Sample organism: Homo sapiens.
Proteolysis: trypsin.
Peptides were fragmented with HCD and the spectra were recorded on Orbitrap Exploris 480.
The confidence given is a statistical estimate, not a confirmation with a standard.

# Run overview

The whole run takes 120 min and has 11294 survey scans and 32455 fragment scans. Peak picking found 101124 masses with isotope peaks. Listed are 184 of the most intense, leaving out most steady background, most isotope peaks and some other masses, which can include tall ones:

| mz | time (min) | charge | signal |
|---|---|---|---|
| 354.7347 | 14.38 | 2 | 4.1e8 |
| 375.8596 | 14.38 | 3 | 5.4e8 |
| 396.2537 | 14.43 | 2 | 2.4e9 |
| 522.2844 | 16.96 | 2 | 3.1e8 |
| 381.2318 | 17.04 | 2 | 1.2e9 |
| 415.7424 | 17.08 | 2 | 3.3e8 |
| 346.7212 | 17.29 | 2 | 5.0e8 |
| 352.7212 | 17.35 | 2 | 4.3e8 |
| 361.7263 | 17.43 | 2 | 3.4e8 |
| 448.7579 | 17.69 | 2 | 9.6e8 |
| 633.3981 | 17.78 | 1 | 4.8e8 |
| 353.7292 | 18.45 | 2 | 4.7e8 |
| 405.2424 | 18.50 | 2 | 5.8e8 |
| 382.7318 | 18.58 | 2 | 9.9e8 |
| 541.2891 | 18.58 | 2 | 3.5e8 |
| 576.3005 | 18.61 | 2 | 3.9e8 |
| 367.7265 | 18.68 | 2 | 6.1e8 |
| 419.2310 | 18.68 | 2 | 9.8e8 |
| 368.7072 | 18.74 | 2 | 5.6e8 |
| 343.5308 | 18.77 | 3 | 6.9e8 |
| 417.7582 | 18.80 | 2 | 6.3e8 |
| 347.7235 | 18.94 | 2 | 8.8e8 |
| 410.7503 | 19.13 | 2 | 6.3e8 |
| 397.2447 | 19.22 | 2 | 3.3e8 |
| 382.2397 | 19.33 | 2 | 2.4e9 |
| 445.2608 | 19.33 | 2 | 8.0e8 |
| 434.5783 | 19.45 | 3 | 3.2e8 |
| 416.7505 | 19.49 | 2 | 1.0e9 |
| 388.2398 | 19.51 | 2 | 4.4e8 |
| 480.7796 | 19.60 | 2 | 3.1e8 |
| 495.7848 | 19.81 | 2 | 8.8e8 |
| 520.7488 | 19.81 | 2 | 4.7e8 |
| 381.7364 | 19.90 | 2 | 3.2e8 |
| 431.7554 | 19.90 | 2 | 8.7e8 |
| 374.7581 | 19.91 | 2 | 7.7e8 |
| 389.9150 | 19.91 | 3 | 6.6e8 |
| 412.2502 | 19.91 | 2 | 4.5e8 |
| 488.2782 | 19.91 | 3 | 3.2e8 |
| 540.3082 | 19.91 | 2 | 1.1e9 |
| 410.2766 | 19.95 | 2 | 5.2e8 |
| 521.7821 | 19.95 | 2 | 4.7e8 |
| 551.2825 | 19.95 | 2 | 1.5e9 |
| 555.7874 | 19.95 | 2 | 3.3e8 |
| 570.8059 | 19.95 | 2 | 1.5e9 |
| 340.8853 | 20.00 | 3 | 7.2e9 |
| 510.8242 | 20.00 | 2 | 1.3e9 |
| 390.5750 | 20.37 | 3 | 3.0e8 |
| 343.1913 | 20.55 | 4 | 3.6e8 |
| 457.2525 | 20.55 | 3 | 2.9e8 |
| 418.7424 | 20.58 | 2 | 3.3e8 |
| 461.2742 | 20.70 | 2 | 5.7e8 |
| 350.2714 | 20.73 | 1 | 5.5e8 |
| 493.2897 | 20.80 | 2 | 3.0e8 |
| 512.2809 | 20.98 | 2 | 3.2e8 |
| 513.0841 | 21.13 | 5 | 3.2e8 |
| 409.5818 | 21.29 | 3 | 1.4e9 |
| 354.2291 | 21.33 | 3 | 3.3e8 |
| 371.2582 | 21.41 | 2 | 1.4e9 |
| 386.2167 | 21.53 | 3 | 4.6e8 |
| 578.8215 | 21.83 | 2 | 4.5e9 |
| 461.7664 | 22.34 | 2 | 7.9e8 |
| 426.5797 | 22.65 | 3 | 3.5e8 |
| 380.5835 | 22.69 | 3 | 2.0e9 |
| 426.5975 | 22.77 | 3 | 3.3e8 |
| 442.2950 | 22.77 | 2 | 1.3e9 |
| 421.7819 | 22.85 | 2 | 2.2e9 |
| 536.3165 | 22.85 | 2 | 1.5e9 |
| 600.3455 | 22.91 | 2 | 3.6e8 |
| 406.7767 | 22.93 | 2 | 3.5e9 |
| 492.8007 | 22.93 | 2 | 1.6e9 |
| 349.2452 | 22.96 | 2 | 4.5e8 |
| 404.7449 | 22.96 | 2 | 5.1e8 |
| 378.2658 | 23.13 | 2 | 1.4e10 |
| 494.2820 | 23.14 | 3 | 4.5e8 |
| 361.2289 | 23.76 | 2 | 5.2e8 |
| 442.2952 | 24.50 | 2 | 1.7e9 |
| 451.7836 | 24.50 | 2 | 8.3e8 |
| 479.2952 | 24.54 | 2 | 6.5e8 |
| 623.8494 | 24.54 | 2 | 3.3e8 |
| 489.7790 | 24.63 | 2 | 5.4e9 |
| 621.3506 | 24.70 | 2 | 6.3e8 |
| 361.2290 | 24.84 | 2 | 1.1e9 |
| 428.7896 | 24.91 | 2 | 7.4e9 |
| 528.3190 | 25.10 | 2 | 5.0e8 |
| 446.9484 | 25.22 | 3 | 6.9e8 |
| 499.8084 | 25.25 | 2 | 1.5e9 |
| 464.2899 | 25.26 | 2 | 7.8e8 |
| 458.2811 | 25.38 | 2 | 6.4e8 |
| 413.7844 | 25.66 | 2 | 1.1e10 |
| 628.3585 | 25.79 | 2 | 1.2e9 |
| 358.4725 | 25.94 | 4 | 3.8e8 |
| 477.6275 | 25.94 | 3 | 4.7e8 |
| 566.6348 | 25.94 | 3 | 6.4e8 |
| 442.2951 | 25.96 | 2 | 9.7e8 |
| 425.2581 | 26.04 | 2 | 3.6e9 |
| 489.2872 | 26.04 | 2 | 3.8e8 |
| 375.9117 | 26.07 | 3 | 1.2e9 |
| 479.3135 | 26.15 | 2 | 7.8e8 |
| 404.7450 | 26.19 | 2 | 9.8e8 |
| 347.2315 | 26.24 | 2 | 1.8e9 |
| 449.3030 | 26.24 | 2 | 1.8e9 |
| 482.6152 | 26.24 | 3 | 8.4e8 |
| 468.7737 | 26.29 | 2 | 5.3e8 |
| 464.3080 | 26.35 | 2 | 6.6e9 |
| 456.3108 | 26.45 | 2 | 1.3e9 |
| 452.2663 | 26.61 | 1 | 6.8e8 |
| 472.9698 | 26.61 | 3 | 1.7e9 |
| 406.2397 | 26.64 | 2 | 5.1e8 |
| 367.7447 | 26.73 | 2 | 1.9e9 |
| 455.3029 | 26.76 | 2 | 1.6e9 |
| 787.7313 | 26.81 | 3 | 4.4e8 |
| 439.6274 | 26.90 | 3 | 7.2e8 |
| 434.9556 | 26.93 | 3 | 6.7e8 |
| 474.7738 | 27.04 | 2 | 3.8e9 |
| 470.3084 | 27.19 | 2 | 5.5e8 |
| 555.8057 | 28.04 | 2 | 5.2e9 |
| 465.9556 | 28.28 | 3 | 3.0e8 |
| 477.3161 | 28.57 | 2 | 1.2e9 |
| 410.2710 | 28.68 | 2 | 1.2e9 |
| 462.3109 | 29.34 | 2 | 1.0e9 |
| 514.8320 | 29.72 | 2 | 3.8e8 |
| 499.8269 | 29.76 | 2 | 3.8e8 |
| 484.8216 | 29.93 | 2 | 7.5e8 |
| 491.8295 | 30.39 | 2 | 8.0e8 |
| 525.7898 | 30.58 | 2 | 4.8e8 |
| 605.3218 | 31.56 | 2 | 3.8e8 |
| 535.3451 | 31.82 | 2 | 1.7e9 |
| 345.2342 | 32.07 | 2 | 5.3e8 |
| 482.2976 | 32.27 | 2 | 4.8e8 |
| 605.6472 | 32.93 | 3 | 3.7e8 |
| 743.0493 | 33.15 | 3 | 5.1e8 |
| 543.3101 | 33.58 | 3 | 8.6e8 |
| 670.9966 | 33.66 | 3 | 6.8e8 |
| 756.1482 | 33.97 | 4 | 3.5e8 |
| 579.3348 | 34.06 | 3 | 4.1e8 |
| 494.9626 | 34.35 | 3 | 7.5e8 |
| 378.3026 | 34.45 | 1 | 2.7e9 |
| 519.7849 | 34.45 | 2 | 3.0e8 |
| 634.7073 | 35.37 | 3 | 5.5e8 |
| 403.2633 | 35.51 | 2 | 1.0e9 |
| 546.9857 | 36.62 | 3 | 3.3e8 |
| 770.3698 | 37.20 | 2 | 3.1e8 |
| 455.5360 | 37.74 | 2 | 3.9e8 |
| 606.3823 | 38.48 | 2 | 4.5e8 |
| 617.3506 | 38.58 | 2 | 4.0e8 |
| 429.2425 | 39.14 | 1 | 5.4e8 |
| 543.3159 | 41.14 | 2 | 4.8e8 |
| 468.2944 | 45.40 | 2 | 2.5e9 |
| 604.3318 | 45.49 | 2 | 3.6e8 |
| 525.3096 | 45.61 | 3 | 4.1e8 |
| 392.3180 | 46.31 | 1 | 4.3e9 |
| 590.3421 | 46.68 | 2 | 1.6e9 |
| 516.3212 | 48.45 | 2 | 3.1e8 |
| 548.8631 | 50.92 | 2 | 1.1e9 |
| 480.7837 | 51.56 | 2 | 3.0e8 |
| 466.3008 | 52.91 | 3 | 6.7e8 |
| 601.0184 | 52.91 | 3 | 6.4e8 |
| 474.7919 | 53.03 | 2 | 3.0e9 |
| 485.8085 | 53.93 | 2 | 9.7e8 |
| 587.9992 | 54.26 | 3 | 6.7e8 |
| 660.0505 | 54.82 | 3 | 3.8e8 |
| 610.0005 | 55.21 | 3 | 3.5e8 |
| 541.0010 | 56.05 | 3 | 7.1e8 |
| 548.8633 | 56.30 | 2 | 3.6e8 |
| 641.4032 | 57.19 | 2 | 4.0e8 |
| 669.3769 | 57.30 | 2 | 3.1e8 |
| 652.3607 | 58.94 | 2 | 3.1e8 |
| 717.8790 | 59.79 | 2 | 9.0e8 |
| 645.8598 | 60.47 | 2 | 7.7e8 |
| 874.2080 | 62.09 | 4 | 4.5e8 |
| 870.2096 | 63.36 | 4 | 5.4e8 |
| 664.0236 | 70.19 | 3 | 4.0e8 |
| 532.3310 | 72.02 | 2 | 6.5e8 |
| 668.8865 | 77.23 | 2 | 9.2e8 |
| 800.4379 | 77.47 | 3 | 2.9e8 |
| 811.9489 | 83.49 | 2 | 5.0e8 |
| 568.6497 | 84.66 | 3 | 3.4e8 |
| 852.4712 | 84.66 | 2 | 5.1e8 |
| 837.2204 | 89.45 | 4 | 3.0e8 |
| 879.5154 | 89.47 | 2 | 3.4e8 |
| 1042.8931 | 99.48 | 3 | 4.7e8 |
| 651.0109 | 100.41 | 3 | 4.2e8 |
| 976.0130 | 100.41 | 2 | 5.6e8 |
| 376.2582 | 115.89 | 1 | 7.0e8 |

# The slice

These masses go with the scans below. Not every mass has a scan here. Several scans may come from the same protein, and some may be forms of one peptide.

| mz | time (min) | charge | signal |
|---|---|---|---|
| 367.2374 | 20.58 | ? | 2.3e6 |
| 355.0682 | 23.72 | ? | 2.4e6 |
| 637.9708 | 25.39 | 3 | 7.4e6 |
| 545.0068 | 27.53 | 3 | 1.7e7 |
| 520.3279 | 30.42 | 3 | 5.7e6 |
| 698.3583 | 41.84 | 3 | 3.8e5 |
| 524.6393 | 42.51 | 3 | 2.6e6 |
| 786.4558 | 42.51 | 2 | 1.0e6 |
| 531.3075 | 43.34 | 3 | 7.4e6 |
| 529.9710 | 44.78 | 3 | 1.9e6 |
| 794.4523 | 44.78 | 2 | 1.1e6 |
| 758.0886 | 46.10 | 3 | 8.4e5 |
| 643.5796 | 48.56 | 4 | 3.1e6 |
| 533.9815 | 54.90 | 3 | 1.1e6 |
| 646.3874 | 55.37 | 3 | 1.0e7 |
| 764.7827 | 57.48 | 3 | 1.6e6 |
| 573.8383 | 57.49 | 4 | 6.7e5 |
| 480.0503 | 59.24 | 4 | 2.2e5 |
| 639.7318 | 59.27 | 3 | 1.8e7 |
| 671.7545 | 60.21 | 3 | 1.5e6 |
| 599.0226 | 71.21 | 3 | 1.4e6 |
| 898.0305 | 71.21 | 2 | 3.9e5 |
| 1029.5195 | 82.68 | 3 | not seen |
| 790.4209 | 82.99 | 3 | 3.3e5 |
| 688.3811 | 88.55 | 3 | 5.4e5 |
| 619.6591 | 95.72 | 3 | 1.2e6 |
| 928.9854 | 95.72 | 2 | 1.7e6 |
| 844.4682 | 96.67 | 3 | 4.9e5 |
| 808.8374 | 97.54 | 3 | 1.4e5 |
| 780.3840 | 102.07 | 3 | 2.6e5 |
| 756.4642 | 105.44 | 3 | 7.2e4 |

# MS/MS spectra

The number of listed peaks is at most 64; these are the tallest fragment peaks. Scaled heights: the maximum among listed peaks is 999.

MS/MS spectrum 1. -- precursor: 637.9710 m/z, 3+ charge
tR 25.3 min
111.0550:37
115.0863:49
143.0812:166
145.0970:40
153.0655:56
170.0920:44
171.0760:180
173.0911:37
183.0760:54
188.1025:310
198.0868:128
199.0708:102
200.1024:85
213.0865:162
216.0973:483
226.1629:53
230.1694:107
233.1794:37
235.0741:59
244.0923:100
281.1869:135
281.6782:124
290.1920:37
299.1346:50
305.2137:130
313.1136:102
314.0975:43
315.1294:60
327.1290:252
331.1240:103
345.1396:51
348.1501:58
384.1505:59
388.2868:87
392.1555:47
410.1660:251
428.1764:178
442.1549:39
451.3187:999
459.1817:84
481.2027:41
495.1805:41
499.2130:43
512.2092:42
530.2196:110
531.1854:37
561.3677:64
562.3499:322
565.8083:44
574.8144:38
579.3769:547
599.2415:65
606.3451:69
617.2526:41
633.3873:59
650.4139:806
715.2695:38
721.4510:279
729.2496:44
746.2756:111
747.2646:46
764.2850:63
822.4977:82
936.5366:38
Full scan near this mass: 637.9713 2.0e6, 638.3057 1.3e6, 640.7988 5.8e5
Plausible peptides:
  NTDQASM[Oxidation]PDNTAAQK[TMTpro] [firm, 99%]
Protein: Myosin-9 (MYH9, P35579) (or a close relative)
Peak identities: internal AA-CO 115.09, internal AA 143.08, internal TA-CO 145.10, internal TA 173.09, a2 188.10, b2-H2O 198.09, b2-NH3 199.07, internal QA 200.10, internal PD 213.09, b2 216.10, y1++ 226.16, internal SM[Oxidation] 235.07, internal DQ 244.09, y2-NH3++ 281.68, y2++ 290.19, cleaved tag 305.21, b3-H2O 313.11, b3-NH3 314.10, internal DQA 315.13, internal PDN 327.13, b3 331.12, internal TDQ 345.14, internal PDNT 428.18, b4-NH3 442.15, y1 451.32, b4 459.18, internal PDNTA 499.21, b5-H2O 512.21, b5 530.22, y2-H2O 561.37, y2-NH3 562.35, y8-H2O++ 565.81, y8++ 574.81, y2 579.38, b6-H2O 599.24, b6 617.25, y3-NH3 633.39, y3 650.41, y4 721.45, b7-H2O 746.28, b7-NH3 747.26, b7 764.29, y5 822.50, y6 936.54

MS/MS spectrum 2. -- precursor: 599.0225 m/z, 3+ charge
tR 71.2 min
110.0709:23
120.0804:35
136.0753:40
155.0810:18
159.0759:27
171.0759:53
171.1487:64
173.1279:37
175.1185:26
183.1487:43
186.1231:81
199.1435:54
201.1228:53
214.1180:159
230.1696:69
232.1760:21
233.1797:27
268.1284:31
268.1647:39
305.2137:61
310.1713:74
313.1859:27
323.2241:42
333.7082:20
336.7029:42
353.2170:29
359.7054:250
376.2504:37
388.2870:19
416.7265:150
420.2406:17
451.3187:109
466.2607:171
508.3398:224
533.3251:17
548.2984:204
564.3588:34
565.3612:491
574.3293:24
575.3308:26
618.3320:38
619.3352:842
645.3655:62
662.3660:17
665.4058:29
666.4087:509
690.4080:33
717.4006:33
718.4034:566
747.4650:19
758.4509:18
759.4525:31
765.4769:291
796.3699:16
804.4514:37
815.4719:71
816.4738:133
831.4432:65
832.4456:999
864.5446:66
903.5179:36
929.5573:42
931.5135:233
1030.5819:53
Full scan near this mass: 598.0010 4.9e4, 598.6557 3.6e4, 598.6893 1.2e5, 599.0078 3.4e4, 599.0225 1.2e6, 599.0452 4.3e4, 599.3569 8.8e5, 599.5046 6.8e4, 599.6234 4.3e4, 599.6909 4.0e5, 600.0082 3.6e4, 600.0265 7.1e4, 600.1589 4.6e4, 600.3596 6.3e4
Plausible peptides:
  [TMTpro]-AGDAVNVVVTGGK[TMTpro] [firm, 99%]
Protein: EMILIN-2 (EMILIN2, Q9BXX0)
Peak identities: internal TG 159.08, internal VV-CO 171.15, internal VT-CO 173.13, internal VN-CO 186.12, internal VV 199.14, internal VT 201.12, internal VN 214.12, cleaved tag 305.21, internal VNV 313.19, y4++ 333.71, b1 376.25, y1 451.32, y2 508.34, b3 548.30, y3 565.36, b4 619.34, y4 666.41, a5 690.41, b5 718.40, y5-H2O 747.47, y5 765.48, a6 804.45, b6 832.45, y6 864.54, a7 903.52, b7 931.51, b8 1030.58

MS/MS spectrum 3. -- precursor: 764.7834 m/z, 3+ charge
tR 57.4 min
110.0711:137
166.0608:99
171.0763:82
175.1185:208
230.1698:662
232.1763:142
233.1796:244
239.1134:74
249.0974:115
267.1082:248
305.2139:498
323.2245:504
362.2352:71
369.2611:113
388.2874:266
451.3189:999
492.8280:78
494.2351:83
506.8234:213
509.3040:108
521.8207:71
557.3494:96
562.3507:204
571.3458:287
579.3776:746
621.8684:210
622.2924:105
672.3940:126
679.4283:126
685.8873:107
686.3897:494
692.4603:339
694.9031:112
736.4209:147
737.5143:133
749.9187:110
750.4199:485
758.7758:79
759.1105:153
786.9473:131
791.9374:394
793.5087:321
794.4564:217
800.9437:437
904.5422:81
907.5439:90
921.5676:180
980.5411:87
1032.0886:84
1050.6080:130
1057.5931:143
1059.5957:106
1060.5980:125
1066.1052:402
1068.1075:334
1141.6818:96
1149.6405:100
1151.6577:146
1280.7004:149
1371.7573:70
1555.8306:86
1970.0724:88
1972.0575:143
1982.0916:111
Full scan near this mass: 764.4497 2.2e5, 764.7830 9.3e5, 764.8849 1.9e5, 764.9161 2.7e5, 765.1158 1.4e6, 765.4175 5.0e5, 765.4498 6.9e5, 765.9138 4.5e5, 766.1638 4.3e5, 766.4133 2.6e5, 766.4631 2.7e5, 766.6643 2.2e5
Plausible peptides:
  [TMTpro]-K[TMTpro]FQETEQTIQK[TMTpro] [firm, 99%]
Protein: EMILIN-2 (EMILIN2, Q9BXX0)
Peak identities: cleaved tag 305.21, b1++ 369.26, y1 451.32, b3++ 506.82, y2-NH3 562.35, b4++ 571.35, y2 579.38, b5++ 621.87, b6++ 686.39, y3 692.46, b1 737.51, b7++ 750.42, precursor-H2O+++ 758.78, precursor-NH3+++ 759.11, b8-H2O++ 791.94, y4 793.51, b8++ 800.94, y5-NH3 904.54, y5 921.57, y6 1050.61, b4 1141.68, y7 1151.66, y8 1280.70, y10 1555.83

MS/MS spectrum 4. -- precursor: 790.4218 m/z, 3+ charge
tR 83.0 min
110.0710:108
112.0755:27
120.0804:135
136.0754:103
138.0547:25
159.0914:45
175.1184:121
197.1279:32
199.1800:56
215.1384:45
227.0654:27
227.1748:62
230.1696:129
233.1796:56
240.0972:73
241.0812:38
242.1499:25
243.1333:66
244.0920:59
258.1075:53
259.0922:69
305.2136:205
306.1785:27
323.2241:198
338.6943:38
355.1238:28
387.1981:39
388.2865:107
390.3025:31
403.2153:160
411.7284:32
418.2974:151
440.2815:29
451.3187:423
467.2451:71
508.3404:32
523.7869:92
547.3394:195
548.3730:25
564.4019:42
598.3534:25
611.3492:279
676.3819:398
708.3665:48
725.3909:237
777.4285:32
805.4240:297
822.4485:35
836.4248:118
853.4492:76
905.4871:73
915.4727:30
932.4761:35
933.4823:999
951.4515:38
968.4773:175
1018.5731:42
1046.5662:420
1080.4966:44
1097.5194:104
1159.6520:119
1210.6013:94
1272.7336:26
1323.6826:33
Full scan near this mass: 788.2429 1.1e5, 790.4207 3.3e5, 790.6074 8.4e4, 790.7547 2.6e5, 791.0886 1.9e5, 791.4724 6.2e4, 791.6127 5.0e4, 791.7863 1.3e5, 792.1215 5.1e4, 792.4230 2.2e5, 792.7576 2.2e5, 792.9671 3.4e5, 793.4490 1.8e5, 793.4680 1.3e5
Plausible peptides:
  [TMTpro]-LEEEQIILEDQNC[Carbamidomethyl]K[TMTpro] [firm, 99%]
Protein: Myosin-9 (MYH9, P35579)
Peak identities: internal II-CO 199.18, internal LE-CO 215.14, internal II 227.17, internal EQ-H2O 240.10, internal EE-H2O 241.08, internal QI 242.15, internal LE 243.13, internal DQ 244.09, internal EQ 258.11, internal EE 259.09, cleaved tag 305.21, y2++ 306.18, a1 390.30, b1 418.30, y1 451.32, b2 547.34, y2 611.35, b3 676.38, y3-NH3 708.37, y3 725.39, a4 777.43, b4 805.42, y4-NH3 836.42, y4 853.45, a5 905.49, b5-H2O 915.47, b5 933.48, y5-NH3 951.45, y5 968.48, a6 1018.57, b6 1046.57, y6-NH3 1080.50, y6 1097.52, b7 1159.65, y7 1210.60, b8 1272.73, y8 1323.68

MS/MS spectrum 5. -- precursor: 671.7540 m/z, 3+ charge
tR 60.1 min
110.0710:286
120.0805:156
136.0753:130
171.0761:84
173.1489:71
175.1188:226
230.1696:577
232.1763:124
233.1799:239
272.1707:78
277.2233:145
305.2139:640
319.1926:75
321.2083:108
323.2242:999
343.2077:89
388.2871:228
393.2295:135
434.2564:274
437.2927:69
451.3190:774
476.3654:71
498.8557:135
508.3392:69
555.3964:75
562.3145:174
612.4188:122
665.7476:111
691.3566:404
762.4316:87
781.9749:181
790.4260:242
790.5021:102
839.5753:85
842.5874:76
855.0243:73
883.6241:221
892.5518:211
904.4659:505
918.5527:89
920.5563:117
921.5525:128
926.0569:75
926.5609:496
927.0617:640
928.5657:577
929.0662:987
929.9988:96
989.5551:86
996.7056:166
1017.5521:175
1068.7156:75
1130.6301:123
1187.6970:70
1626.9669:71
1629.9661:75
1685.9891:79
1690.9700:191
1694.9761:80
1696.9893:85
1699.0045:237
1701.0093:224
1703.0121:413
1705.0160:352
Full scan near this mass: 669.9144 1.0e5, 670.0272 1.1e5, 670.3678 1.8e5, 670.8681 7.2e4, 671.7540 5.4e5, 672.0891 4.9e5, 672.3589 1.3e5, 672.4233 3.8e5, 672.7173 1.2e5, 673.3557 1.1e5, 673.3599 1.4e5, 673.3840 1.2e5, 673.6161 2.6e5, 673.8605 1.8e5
Plausible peptides:
  [TMTpro]-EQEVNILK[TMTpro]K[TMTpro] [firm, 99%]
Protein: Myosin-9 (MYH9, P35579)
Peak identities: cleaved tag 305.21, b1 434.26, y1 451.32, y3++ 498.86, y4++ 555.40, b2 562.31, y5++ 612.42, precursor-H2O+++ 665.75, b3 691.36, a4 762.43, b8++ 781.97, b4 790.43, y8++ 790.50, y2 883.62, b5 904.47, a6 989.56, y3 996.71, b6 1017.55, b7 1130.63

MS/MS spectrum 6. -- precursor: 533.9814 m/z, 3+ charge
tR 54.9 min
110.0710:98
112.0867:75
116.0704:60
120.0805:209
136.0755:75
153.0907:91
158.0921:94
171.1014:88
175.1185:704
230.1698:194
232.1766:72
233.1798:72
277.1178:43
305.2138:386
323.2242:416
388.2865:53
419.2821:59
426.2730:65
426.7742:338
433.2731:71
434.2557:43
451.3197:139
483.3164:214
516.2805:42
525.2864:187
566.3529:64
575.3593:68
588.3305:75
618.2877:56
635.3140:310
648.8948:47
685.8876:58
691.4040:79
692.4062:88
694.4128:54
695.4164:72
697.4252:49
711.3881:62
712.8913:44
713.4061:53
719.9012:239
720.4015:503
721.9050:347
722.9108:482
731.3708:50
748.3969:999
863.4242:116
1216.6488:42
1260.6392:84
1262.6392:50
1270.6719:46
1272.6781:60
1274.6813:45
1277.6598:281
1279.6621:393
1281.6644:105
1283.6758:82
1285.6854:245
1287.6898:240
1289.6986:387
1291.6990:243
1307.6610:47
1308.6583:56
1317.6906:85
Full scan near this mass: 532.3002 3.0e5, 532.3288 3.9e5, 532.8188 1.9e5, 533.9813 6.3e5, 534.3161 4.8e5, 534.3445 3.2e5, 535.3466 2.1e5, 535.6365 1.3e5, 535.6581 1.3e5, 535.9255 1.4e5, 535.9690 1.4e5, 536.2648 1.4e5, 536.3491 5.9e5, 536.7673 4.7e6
Plausible peptides:
  [TMTpro]-K[TMTpro]DIPSFER [firm, 99%]
Protein: 26S proteasome non-ATPase regulatory subunit 8 (PSMD8, P48556)
Peak identities: imm. R-NH3 112.09, imm. F 120.08, y1-NH3 158.09, y1 175.12, cleaved tag 305.21, b2++ 426.77, b3++ 483.32, b5-H2O++ 566.35, b5++ 575.36, y5-NH3 618.29, y5 635.31, b6++ 648.89, y6-NH3 731.37, y6 748.40, y7 863.42

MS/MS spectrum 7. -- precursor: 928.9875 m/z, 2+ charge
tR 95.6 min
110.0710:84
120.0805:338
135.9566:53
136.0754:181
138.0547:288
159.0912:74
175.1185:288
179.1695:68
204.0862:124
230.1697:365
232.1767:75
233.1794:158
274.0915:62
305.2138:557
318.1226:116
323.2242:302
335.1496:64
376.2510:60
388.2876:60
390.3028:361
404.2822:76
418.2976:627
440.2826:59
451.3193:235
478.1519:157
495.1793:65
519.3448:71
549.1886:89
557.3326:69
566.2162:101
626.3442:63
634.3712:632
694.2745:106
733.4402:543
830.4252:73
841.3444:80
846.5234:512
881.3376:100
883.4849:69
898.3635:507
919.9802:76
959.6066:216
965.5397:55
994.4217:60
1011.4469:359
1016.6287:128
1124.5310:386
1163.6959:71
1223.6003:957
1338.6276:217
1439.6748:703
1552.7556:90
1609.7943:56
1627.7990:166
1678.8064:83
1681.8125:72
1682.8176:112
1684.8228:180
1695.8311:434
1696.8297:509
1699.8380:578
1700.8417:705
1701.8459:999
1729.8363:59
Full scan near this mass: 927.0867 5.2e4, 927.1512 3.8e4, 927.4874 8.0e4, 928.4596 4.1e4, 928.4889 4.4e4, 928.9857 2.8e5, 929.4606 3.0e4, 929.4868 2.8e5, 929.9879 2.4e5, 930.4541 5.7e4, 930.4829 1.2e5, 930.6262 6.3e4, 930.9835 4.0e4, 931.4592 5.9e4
Plausible peptides:
  [TMTpro]-ITDVIIGFQAC[Carbamidomethyl]C[Carbamidomethyl]R [firm, 99%]
Protein: Myosin-9 (MYH9, P35579)
Peak identities: imm. F 120.08, y1 175.12, cleaved tag 305.21, y2-NH3 318.12, y2 335.15, a1 390.30, b1 418.30, y3-NH3 478.15, y3 495.18, b2 519.34, y4-NH3 549.19, y4 566.22, b3 634.37, y5 694.27, b4 733.44, y6 841.34, b5 846.52, y7-NH3 881.34, y7 898.36, precursor-H2O++ 919.98, b6 959.61, y8-NH3 994.42, y8 1011.45, b7 1016.63, y9 1124.53, b8 1163.70, y10 1223.60, y11 1338.63, y12 1439.67

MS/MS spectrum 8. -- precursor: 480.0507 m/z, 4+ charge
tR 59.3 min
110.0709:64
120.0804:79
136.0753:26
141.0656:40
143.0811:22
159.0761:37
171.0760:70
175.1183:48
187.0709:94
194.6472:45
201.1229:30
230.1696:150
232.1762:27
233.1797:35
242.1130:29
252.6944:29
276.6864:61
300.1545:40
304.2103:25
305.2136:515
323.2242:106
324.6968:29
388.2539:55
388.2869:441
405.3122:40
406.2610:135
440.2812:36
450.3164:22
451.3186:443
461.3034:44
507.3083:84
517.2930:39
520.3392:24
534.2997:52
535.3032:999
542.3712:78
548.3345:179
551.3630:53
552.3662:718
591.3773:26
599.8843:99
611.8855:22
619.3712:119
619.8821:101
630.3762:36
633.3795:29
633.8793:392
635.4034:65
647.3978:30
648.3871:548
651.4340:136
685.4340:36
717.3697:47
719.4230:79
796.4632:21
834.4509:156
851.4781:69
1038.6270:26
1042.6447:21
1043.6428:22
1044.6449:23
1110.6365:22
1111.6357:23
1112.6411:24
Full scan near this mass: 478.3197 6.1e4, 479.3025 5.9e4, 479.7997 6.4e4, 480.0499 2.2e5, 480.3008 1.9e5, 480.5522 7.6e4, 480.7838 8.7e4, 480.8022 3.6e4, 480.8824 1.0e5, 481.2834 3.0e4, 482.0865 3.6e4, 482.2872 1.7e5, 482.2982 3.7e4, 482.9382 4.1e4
Plausible peptides:
  [TMTpro]-TELADK[TMTpro]VTK[TMTpro] [firm, 99%]
Protein: Myosin-9 (MYH9, P35579)
Peak identities: internal AD-CO 159.08, internal AD 187.07, internal VT 201.12, y2++ 276.69, internal LAD 300.15, cleaved tag 305.21, b1 406.26, y1 451.32, a2 507.31, b2-H2O 517.29, internal DK[TMTpro]-CO 520.34, b2 535.30, y4++ 542.37, internal DK[TMTpro] 548.33, y2 552.37, y5-NH3++ 591.38, y5++ 599.88, internal ADK[TMTpro] 619.37, b3-H2O 630.38, b6++ 633.88, y6++ 635.40, b3 648.39, y3 651.43, b4 719.42, b5 834.45

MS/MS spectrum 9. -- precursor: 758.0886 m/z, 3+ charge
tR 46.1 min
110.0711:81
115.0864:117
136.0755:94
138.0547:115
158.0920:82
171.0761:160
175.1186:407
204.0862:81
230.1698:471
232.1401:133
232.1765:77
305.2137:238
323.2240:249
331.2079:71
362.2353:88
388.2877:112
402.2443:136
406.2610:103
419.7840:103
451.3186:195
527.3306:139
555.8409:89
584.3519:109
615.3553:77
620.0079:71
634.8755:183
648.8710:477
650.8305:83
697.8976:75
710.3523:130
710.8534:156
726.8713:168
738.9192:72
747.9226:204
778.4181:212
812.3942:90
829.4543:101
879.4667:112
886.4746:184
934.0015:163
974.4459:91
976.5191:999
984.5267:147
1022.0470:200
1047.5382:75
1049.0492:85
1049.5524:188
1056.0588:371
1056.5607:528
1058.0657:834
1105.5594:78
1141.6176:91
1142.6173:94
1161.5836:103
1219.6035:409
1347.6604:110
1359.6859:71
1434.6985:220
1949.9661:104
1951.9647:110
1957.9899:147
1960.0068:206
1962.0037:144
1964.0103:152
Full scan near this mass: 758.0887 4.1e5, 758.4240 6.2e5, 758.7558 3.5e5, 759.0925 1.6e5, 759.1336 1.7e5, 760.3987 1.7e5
Plausible peptides:
  [TMTpro]-TK[TMTpro]SQGGEPTYNVAVGR [firm, 99%]
Protein: Isoform IIb of Profilin-2 (PFN2, P35080-2) (or a close relative)
Peak identities: imm. Y 136.08, y1-NH3 158.09, y1 175.12, y2 232.14, cleaved tag 305.21, y3 331.21, y4 402.24, b1 406.26, b2++ 419.78, b4++ 527.33, b5++ 555.84, b6++ 584.35, y6 615.36, b7++ 648.87, b9-H2O++ 738.92, b9++ 747.92, y7 778.42, b10++ 829.45, y8 879.47, b11++ 886.47, y15++ 934.00, y9 976.52, y10 1105.56, y12 1219.60, y13 1347.66, y14 1434.70

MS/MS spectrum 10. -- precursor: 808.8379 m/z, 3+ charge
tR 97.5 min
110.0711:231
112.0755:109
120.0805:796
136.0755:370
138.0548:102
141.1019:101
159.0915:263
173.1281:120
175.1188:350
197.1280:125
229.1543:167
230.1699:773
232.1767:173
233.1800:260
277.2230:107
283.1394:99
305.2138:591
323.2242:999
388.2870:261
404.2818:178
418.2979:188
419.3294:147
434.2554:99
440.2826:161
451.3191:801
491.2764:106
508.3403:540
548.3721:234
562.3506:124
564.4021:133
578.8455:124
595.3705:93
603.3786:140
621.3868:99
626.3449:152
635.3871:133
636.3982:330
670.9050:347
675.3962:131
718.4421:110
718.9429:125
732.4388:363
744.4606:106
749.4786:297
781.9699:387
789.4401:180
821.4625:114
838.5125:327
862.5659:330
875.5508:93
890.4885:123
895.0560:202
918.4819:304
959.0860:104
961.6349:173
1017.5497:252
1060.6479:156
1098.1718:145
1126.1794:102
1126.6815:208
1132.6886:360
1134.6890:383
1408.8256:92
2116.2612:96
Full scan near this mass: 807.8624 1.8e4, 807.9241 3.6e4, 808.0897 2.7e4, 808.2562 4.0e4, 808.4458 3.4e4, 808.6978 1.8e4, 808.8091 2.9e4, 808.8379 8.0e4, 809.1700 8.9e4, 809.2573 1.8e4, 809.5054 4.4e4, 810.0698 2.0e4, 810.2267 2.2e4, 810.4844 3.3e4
Plausible peptides:
  [TMTpro]-GELANE[Methyl]VK[TMTpro]VLLQGK[TMTpro] [tentative, 40%]
Protein: Myosin-9 (MYH9, P35579), if the peptide is right
Peak identities: cleaved tag 305.21, y1 451.32, b2 491.28, y2 508.34, y3 636.40, b4 675.40, b8++ 732.44, y4 749.48, b9++ 781.97, b5 789.44, b10++ 838.51, y5 862.57, y10++ 875.55, b11++ 895.06, b12++ 959.09, y6 961.63

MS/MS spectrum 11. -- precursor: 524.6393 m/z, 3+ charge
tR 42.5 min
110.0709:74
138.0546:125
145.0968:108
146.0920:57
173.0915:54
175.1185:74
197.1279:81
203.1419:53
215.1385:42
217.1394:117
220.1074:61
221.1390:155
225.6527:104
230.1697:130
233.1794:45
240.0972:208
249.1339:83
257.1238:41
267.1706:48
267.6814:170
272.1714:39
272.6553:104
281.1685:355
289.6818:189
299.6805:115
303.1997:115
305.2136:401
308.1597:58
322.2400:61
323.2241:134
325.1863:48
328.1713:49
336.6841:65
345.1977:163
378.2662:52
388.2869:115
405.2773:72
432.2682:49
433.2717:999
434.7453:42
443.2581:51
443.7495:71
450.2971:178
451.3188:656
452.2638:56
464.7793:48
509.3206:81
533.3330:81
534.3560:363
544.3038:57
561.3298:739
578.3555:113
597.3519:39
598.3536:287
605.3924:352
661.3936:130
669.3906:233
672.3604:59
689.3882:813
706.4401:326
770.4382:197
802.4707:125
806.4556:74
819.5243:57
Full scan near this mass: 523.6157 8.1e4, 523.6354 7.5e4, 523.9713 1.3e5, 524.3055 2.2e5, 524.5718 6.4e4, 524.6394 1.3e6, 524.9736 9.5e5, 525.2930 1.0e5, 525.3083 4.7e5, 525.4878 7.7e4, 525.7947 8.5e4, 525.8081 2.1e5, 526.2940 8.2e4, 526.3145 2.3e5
Plausible peptides:
  [TMTpro]-QQQLTAM[Oxidation]K[TMTpro] [firm, 99%]
Protein: Myosin-9 (MYH9, P35579) (or a close relative)
Peak identities: internal TA-CO 145.10, internal TA 173.09, internal LT-H2O 197.13, internal LT 215.14, internal QQ 257.12, y2-CH4SO++ 267.68, y2++ 299.68, cleaved tag 305.21, a1 405.28, b1 433.27, y1 451.32, a2 533.33, y2-CH4SO 534.36, b2-NH3 544.30, b2 561.33, y2 598.35, y3-CH4SO 605.39, a3 661.39, y3 669.39, b3-NH3 672.36, b3 689.39, y4-CH4SO 706.44, y4 770.44, b4 802.47, y5-CH4SO 819.52

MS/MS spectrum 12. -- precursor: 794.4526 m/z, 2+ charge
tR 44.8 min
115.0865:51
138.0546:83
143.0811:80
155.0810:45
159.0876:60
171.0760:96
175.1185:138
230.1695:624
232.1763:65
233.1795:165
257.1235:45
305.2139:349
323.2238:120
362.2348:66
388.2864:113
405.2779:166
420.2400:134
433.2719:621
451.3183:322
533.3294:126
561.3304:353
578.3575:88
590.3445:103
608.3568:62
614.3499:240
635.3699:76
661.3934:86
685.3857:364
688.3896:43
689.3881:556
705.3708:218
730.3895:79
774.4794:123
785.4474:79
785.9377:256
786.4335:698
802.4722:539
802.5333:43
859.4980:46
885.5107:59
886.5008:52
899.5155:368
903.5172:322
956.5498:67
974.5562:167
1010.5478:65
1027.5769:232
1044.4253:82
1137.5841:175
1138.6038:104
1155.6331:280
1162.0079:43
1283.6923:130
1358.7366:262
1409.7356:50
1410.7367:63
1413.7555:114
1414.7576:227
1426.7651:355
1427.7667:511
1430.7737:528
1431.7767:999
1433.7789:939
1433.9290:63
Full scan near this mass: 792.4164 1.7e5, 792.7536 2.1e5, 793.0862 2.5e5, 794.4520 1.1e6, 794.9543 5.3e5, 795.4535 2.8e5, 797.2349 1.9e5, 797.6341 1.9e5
Compared with scan 11, the neutral mass is about 15.99 Da heavier. Recurring here: that scan's b1, b2, b3, b4 and y1. Moved by the same mass: that scan's y2 to 614.35, y3 to 685.39, y4 to 786.43.
Plausible peptides:
  [TMTpro]-QQQLTAM[Dioxidation]K[TMTpro] [good, 90%]
Protein: Myosin-9 (MYH9, P35579) (or a close relative)
Peak identities: internal QQ 257.12, cleaved tag 305.21, a1 405.28, b1 433.27, y1 451.32, b2 561.33, y2 614.35, a3 661.39, y3 685.39, b3 689.39, a4 774.48, precursor-H2O++ 785.45, precursor-NH3++ 785.94, y4 786.43, b4 802.47, b5-H2O 885.51, b5-NH3 886.50, y5 899.52, b5 903.52, b6-H2O 956.55, b6 974.56, y6-NH3 1010.55, y6 1027.58, b7 1137.58, y7-NH3 1138.60, y7 1155.63

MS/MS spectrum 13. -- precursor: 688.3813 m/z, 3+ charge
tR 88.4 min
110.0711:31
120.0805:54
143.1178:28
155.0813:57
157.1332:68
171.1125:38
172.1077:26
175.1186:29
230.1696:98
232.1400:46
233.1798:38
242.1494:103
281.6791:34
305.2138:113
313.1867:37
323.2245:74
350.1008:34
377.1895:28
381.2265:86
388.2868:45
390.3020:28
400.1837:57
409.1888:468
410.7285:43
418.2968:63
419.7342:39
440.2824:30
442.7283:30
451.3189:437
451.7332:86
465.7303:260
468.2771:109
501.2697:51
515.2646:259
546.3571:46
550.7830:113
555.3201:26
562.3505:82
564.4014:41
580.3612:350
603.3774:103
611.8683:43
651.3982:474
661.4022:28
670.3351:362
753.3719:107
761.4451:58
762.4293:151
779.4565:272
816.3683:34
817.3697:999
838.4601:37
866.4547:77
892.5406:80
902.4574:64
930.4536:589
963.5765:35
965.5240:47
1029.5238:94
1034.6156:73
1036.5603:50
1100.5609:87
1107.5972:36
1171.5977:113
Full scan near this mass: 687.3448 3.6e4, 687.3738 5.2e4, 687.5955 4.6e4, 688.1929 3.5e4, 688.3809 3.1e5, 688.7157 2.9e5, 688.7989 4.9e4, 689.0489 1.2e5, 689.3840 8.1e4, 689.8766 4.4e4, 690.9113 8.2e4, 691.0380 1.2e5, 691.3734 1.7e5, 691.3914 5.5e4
Plausible peptides:
  [TMTpro]-YSDM[Oxidation]IVAAIQAEK[TMTpro] [firm, 99%]
Protein: Histone H1.0 (H1-0, P07305)
Peak identities: internal VA-CO 143.12, internal VA 171.11, internal IQ 242.15, y2-H2O++ 281.68, cleaved tag 305.21, internal AIQ 313.19, internal SDM[Oxidation] 350.10, y4-H2O++ 381.23, a1 440.28, y1 451.32, b1 468.28, y2-H2O 562.35, y2 580.36, y3 651.40, b3 670.34, b4-CH4SO 753.37, y4-H2O 761.45, y4-NH3 762.43, y4 779.46, b4 817.37, b5-CH4SO 866.45, y5 892.54, a5 902.46, b5 930.45, y6 963.58, b6-CH4SO 965.52, b6 1029.52, y7 1034.62, b7-CH4SO 1036.56, b7 1100.56, b8-CH4SO 1107.60, b8 1171.60

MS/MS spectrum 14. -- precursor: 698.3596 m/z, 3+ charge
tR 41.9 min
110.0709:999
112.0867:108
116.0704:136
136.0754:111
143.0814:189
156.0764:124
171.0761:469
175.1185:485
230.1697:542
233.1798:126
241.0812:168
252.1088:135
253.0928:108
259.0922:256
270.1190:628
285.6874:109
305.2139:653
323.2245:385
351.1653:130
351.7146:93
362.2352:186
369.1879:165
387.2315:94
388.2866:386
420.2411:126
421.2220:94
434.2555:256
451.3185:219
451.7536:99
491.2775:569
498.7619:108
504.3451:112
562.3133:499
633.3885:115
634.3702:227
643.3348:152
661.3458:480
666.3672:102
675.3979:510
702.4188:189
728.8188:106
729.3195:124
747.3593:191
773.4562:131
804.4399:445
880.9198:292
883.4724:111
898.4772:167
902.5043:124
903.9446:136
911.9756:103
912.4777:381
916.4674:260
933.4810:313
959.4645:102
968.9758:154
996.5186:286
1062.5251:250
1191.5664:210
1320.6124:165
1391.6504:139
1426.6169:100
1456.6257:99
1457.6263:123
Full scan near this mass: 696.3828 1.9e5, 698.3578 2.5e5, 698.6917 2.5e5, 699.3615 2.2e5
Plausible peptides:
  [TMTpro]-EQLEEEEEAK[TMTpro]HN [firm, 99%]
Protein: Myosin-9 (MYH9, P35579)
Peak identities: imm. H 110.07, y2-H2O 252.11, y2-NH3 253.09, y2 270.12, cleaved tag 305.21, y3++ 351.71, y4++ 387.23, b1 434.26, y5++ 451.75, b2 562.31, internal EAK[TMTpro] 633.39, b3 675.40, y3 702.42, y4 773.46, b4 804.44, y5 902.50, b10++ 912.48, b5 933.48, b6 1062.53, b7 1191.57, b8 1320.61, b9 1391.65

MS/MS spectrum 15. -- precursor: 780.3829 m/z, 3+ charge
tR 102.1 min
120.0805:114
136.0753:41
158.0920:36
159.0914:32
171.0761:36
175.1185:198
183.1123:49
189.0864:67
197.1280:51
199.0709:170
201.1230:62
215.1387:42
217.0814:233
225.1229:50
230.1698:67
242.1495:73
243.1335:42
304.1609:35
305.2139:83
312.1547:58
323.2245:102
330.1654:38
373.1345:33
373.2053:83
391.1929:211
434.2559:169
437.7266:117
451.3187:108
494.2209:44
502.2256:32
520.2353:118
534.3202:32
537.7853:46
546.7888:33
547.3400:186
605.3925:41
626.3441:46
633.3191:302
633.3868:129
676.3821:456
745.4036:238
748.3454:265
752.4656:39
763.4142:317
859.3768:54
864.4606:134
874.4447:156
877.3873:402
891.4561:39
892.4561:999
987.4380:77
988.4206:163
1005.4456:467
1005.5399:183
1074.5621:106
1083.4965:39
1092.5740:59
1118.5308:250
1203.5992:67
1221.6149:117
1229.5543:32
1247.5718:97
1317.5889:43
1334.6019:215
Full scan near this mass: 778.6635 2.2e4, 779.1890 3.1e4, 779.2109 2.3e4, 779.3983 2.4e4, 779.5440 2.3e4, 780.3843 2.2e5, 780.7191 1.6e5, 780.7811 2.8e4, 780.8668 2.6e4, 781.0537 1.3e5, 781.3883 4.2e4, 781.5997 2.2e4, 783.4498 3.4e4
Plausible peptides:
  [TMTpro]-ELESQ[Deamidated]ISELQEDLESER [firm, 99%]
Protein: Myosin-9 (MYH9, P35579)
Peak identities: y1-NH3 158.09, y1 175.12, internal IS-H2O 183.11, internal ES-CO 189.09, internal ES-H2O 199.07, internal IS 201.12, internal LE-CO 215.14, internal ES 217.08, internal LE-H2O 225.12, internal LQ 242.15, internal LE 243.13, y2 304.16, cleaved tag 305.21, internal LES-H2O 312.15, internal LES 330.17, internal QED 373.13, y3 391.19, b1 434.26, y8-H2O++ 494.22, y4-H2O 502.23, y4 520.24, b2 547.34, y5 633.32, b3 676.38, b4-H2O 745.40, y6 748.35, b4 763.41, y7-H2O 859.38, a5 864.46, b5-H2O 874.44, y7 877.39, b5 892.46, y8-H2O 987.44, y8-NH3 988.42, y8 1005.45, b6 1005.54, b7-H2O 1074.56, b7 1092.57, y9 1118.53, b8-H2O 1203.60, b8 1221.61, y10-H2O 1229.55, y10 1247.57, y11-NH3 1317.59, y11 1334.60

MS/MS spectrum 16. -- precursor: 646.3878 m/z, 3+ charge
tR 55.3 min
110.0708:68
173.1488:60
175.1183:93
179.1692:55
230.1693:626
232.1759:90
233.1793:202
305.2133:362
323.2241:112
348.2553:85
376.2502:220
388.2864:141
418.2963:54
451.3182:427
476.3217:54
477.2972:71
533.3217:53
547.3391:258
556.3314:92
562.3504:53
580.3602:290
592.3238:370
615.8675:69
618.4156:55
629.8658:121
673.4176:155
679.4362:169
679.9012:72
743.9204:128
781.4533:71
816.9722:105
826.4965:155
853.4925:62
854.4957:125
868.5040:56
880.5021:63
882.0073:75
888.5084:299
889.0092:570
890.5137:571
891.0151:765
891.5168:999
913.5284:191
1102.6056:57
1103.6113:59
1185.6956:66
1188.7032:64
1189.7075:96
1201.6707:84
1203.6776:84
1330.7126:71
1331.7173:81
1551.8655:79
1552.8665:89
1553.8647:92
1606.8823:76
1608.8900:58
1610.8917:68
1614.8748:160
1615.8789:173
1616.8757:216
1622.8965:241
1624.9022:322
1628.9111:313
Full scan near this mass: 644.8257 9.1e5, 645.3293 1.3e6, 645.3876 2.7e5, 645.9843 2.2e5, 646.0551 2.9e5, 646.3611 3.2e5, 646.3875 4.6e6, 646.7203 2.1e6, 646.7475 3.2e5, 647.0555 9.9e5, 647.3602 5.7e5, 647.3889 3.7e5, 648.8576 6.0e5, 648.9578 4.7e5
Plausible peptides:
  [TMTpro]-ATDK[TMTpro]SFVEK[TMTpro] [firm, 99%]
Protein: Myosin-9 (MYH9, P35579) (or a close relative)
Peak identities: cleaved tag 305.21, a1 348.26, b1 376.25, y1 451.32, b2 477.30, b5++ 556.33, y2-H2O 562.35, y2 580.36, b3 592.32, b6++ 629.87, y6++ 673.42, b8++ 743.92, y8++ 781.45, y4 826.50, y5 913.53

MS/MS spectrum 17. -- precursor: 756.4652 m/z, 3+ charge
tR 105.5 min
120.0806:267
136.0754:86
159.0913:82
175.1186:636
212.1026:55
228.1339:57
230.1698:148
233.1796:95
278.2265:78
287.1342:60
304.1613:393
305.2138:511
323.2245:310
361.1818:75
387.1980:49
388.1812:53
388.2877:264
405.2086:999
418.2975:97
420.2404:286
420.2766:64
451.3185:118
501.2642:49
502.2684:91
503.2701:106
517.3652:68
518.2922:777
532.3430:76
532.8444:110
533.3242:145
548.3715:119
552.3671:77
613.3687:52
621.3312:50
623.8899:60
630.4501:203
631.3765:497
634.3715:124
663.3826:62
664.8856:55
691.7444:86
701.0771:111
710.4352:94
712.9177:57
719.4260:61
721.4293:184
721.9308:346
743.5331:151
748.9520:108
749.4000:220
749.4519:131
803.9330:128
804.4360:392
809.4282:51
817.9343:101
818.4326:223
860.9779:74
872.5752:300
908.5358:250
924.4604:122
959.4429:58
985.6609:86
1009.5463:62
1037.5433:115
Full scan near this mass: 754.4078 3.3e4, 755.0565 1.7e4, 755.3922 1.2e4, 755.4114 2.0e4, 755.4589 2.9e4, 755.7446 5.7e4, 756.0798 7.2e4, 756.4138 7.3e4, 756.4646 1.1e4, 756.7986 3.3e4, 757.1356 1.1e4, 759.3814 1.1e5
Plausible peptides:
  [TMTpro]-LVLLELNFLPTTGTK[TMTpro] [firm, 99%]
Protein: 26S proteasome non-ATPase regulatory subunit 8 (PSMD8, P48556)
Peak identities: imm. F 120.08, cleaved tag 305.21, b1 418.30, y1 451.32, b2 517.37, y2 552.37, b3 630.45, y4 710.44, b4 743.53, b5 872.58, y6 908.54, b6 985.66

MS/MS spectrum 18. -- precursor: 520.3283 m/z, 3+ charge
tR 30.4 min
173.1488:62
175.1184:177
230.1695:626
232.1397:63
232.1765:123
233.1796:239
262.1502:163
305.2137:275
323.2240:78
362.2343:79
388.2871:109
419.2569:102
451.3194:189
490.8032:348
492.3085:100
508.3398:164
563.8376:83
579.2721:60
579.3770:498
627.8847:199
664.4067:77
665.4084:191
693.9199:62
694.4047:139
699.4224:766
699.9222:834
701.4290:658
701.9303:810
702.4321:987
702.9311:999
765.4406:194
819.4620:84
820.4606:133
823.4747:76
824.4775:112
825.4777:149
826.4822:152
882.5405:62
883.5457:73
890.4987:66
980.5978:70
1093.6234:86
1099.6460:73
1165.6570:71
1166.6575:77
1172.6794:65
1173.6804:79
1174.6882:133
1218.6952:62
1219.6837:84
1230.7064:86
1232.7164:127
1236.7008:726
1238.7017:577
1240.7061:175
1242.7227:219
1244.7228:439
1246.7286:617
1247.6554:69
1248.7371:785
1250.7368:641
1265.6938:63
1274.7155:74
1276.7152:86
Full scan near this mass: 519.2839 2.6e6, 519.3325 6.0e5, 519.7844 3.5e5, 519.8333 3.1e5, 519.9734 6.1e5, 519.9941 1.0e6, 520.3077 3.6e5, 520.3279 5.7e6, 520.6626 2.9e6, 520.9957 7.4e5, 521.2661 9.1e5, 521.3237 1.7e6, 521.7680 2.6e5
Plausible peptides:
  [TMTpro]-GK[TMTpro]ADAGK[TMTpro] [good, 90%]
Protein: Non-histone chromosomal protein HMG-17 (HMGN2, P05204) (or a close relative)
Peak identities: y4+++ 232.14, cleaved tag 305.21, b1 362.23, y1 451.32, b4++ 490.80, y2 508.34, y3 579.38, y4 694.40, y5 765.44, b4 980.60

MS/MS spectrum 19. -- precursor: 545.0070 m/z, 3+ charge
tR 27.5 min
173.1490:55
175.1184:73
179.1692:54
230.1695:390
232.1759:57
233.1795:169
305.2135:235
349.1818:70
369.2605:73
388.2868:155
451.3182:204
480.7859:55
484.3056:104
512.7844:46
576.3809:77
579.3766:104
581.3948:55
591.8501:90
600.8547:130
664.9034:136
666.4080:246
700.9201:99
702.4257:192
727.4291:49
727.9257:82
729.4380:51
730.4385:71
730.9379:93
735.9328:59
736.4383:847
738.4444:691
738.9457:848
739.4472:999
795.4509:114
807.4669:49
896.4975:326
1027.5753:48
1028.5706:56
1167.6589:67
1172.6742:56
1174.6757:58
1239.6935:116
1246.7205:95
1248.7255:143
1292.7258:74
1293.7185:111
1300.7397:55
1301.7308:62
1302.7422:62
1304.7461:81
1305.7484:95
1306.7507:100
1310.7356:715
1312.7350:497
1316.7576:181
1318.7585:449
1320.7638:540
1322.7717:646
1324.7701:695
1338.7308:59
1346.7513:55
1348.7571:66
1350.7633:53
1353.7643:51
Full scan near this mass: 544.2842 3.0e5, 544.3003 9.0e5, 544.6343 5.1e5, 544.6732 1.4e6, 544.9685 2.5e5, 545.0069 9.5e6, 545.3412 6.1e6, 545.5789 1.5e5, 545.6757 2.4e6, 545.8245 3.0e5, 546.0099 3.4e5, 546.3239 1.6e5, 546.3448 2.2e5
Plausible peptides: not identified

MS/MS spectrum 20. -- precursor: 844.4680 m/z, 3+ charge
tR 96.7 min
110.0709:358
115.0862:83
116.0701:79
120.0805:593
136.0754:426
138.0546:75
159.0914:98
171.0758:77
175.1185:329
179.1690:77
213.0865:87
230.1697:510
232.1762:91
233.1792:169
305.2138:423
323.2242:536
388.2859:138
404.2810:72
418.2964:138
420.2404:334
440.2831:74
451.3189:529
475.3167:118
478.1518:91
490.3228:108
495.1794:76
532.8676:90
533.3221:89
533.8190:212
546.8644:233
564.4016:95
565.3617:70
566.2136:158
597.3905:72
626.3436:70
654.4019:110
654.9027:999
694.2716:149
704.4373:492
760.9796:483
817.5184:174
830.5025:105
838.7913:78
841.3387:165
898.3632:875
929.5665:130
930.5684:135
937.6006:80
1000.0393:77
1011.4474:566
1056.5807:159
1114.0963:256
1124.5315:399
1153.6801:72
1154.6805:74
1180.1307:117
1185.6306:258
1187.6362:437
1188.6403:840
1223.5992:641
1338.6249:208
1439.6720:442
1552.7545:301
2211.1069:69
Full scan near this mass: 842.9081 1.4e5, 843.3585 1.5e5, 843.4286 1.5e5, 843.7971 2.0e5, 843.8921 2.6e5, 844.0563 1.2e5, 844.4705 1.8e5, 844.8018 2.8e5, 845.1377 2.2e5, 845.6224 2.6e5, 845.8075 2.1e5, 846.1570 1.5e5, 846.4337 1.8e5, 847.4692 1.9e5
Plausible peptides: unknown

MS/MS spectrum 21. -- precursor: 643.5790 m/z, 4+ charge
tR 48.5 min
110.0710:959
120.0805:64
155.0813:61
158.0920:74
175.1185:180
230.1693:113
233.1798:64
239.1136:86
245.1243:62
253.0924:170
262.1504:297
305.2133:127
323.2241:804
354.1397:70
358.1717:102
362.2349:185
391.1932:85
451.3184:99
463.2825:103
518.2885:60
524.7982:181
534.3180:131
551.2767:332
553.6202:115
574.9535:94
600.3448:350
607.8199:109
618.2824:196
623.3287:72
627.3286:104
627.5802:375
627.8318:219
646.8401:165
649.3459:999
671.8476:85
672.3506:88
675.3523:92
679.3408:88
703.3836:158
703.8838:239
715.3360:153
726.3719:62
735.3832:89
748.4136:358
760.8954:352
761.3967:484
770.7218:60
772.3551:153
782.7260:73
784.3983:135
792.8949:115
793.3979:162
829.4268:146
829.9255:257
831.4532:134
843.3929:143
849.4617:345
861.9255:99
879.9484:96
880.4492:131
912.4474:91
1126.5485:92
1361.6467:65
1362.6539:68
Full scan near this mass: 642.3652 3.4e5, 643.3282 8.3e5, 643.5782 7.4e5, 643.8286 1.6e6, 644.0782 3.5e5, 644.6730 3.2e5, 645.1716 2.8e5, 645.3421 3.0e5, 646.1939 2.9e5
Plausible peptides:
  [TMTpro]-GTADVTHDLQEM[Oxidation]K[TMTpro]EESR at M+1 [firm, 99%]
Protein: Solute carrier family 2, facilitated glucose transporter member 1 (SLC2A1, P11166)
Peak identities: imm. H 110.07, y1-NH3 158.09, y1 175.12, internal TH 239.11, y2-NH3 245.12, internal HD 253.09, y2 262.15, cleaved tag 305.21, internal THD 354.14, b1 362.23, y3 391.19, b2 463.28, b3 534.32, b8++ 551.28, b9++ 607.82, precursor-CH4SO++++ 627.33, precursor-CH4SO++++ iso1 627.58, precursor-CH4SO++++ iso2 627.83, b4 649.35, b10++ 671.85, b10++ iso1 672.35, y9-CH4SO++ 703.38, y9-CH4SO++ iso1 703.88, y9-H2O++ 726.37, y9++ 735.38, b5 748.41, y10-CH4SO++ 760.90, y10-CH4SO++ iso1 761.40, y10++ 792.89, y10++ iso1 793.40, b6-H2O 831.45, b6 849.46

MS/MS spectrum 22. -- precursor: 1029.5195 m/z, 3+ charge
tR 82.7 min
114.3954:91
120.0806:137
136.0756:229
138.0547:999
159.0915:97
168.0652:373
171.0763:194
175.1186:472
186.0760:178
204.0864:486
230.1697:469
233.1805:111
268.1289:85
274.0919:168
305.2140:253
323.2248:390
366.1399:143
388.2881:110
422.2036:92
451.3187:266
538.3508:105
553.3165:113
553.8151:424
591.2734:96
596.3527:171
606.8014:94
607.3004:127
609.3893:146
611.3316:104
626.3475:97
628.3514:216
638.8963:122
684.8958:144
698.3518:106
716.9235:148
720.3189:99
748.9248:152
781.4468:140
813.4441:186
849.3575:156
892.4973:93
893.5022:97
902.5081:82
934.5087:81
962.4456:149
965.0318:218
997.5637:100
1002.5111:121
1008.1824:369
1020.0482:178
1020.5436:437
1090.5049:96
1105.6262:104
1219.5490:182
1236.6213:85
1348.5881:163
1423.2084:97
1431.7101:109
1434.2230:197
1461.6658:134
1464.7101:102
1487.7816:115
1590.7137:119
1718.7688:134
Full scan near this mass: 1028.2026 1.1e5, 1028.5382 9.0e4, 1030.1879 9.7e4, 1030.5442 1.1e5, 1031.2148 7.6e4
Plausible peptides:
  [TMTpro]-K[TMTpro]M[Oxidation]QQN[Deamidated]IQELEEQLEEEESAR [speculative, 35%]
  [TMTpro]-K[TMTpro]M[Oxidation]Q[Deamidated]QNIQELEEQLEEEESAR [speculative, 35%]
  [TMTpro]-K[TMTpro]M[Oxidation]QQ[Deamidated]NIQELEEQLEEEESAR [speculative, 25%]
Same sequence; the site is what is uncertain.
Protein: Myosin-9 (MYH9, P35579)
Peak identities under the best match: y1 175.12, cleaved tag 305.21, y5 591.27, b5++ 628.35, b6++ 684.90, y6 720.32, b7++ 748.92, b8++ 813.44, y7 849.36, b10++ 934.51, y8 962.45, precursor-CH4SO+++ 1008.18, y9 1090.50, y10 1219.55, y11 1348.59, y12 1461.67, y13 1590.71, y14 1718.77

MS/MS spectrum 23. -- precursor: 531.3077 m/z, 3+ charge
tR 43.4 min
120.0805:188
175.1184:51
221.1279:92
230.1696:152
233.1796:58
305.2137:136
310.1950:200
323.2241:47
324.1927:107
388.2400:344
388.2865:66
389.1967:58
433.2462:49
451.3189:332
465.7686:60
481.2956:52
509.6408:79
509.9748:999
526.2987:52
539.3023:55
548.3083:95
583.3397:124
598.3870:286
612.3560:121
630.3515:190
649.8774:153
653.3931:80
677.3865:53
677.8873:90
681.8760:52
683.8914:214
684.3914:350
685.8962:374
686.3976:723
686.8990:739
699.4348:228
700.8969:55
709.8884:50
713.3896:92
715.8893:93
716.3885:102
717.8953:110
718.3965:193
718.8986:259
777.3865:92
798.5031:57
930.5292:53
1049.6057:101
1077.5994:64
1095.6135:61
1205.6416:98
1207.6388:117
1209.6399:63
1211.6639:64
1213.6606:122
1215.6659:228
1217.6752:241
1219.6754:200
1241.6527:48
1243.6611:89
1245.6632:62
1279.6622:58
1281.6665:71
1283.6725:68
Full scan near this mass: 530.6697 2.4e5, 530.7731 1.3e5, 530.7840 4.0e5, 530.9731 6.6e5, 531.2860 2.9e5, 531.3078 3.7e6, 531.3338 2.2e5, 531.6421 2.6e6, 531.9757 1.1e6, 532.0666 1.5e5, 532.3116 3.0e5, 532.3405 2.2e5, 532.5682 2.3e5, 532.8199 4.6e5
Plausible peptides:
  [TMTpro]-RGEM[Oxidation]VTFK[TMTpro] [firm, 99%]
Protein: Integrin alpha-1 (ITGA1, P56199)
Peak identities: imm. F 120.08, cleaved tag 305.21, b3++ 324.19, b4-NH3++ 389.20, y1 451.32, precursor-CH4SO+++ 509.97, y2 598.39, b3-NH3 630.35, y3 699.43, b4-NH3 777.39, y4 798.50, b6-CH4SO 930.53, b7-CH4SO 1077.60

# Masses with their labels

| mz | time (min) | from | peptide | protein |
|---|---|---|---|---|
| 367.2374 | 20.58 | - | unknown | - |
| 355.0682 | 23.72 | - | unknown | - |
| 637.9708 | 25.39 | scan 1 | NTDQASM[Oxidation]PDNTAAQK[TMTpro] | MYH9 (or a close relative) |
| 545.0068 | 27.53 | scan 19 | unknown | - |
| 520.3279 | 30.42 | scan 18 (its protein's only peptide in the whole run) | [TMTpro]-GK[TMTpro]ADAGK[TMTpro] | HMGN2 (or a close relative) (rests on one peptide) |
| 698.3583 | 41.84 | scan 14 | [TMTpro]-EQLEEEEEAK[TMTpro]HN | MYH9 |
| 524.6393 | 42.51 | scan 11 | [TMTpro]-QQQLTAM[Oxidation]K[TMTpro] | MYH9 (or a close relative) |
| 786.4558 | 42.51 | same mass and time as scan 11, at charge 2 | [TMTpro]-QQQLTAM[Oxidation]K[TMTpro] | MYH9 (or a close relative) |
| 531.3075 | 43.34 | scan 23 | [TMTpro]-RGEM[Oxidation]VTFK[TMTpro] | ITGA1 |
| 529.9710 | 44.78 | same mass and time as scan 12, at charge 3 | [TMTpro]-QQQLTAM[Dioxidation]K[TMTpro] | MYH9 (or a close relative) |
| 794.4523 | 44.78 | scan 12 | [TMTpro]-QQQLTAM[Dioxidation]K[TMTpro] | MYH9 (or a close relative) |
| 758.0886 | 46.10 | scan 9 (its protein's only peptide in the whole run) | [TMTpro]-TK[TMTpro]SQGGEPTYNVAVGR | PFN2 (or a close relative) (rests on one peptide) |
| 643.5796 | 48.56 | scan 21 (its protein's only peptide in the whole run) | [TMTpro]-GTADVTHDLQEM[Oxidation]K[TMTpro]EESR at M+1 | SLC2A1 (rests on one peptide) |
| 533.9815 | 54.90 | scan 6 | [TMTpro]-K[TMTpro]DIPSFER | PSMD8 |
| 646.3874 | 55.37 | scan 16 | [TMTpro]-ATDK[TMTpro]SFVEK[TMTpro] | MYH9 (or a close relative) |
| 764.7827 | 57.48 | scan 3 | [TMTpro]-K[TMTpro]FQETEQTIQK[TMTpro] | EMILIN2 |
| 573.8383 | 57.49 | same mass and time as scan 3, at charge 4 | [TMTpro]-K[TMTpro]FQETEQTIQK[TMTpro] | EMILIN2 |
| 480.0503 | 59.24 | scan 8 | [TMTpro]-TELADK[TMTpro]VTK[TMTpro] | MYH9 |
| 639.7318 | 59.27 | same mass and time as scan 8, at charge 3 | [TMTpro]-TELADK[TMTpro]VTK[TMTpro] | MYH9 |
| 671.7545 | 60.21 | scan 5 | [TMTpro]-EQEVNILK[TMTpro]K[TMTpro] | MYH9 |
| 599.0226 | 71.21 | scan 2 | [TMTpro]-AGDAVNVVVTGGK[TMTpro] | EMILIN2 |
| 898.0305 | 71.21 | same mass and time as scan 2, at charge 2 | [TMTpro]-AGDAVNVVVTGGK[TMTpro] | EMILIN2 |
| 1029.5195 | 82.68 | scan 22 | [TMTpro]-K[TMTpro]M[Oxidation]QQN[Deamidated]IQELEEQLEEEESAR (site uncertain) | MYH9 |
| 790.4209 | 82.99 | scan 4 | [TMTpro]-LEEEQIILEDQNC[Carbamidomethyl]K[TMTpro] | MYH9 |
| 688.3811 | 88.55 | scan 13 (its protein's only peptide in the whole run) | [TMTpro]-YSDM[Oxidation]IVAAIQAEK[TMTpro] | H1-0 (rests on one peptide) |
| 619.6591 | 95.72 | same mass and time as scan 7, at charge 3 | [TMTpro]-ITDVIIGFQAC[Carbamidomethyl]C[Carbamidomethyl]R | MYH9 |
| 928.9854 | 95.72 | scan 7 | [TMTpro]-ITDVIIGFQAC[Carbamidomethyl]C[Carbamidomethyl]R | MYH9 |
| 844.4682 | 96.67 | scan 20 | unknown | - |
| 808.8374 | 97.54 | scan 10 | [TMTpro]-GELANE[Methyl]VK[TMTpro]VLLQGK[TMTpro] (only a guess) | MYH9, if the peptide is right |
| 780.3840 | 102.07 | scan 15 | [TMTpro]-ELESQ[Deamidated]ISELQEDLESER | MYH9 |
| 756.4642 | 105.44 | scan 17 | [TMTpro]-LVLLELNFLPTTGTK[TMTpro] | PSMD8 |

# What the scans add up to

- Scans 1, 4, 5, 7, 8, 11, 12, 14, 15, 16 and 22: 10 peptides of Myosin-9 (MYH9, P35579). These scans cover residues 359-373, 537-545, 779-791, 803-810, 940-959, 976-989, 1108-1124, 1166-1174, 1269-1277 and 1343-1354 of its 1960 residues. 3 of the peptides could also come from a close relative. Scan 10 may belong here too.
- Scans 2 and 3: 2 peptides of EMILIN-2 (EMILIN2, Q9BXX0). These scans cover residues 593-603 and 1016-1028 of its 1053 residues.
- Scans 6 and 17: 2 peptides of 26S proteasome non-ATPase regulatory subunit 8 (PSMD8, P48556). These scans cover residues 121-135 and 159-166 of its 350 residues.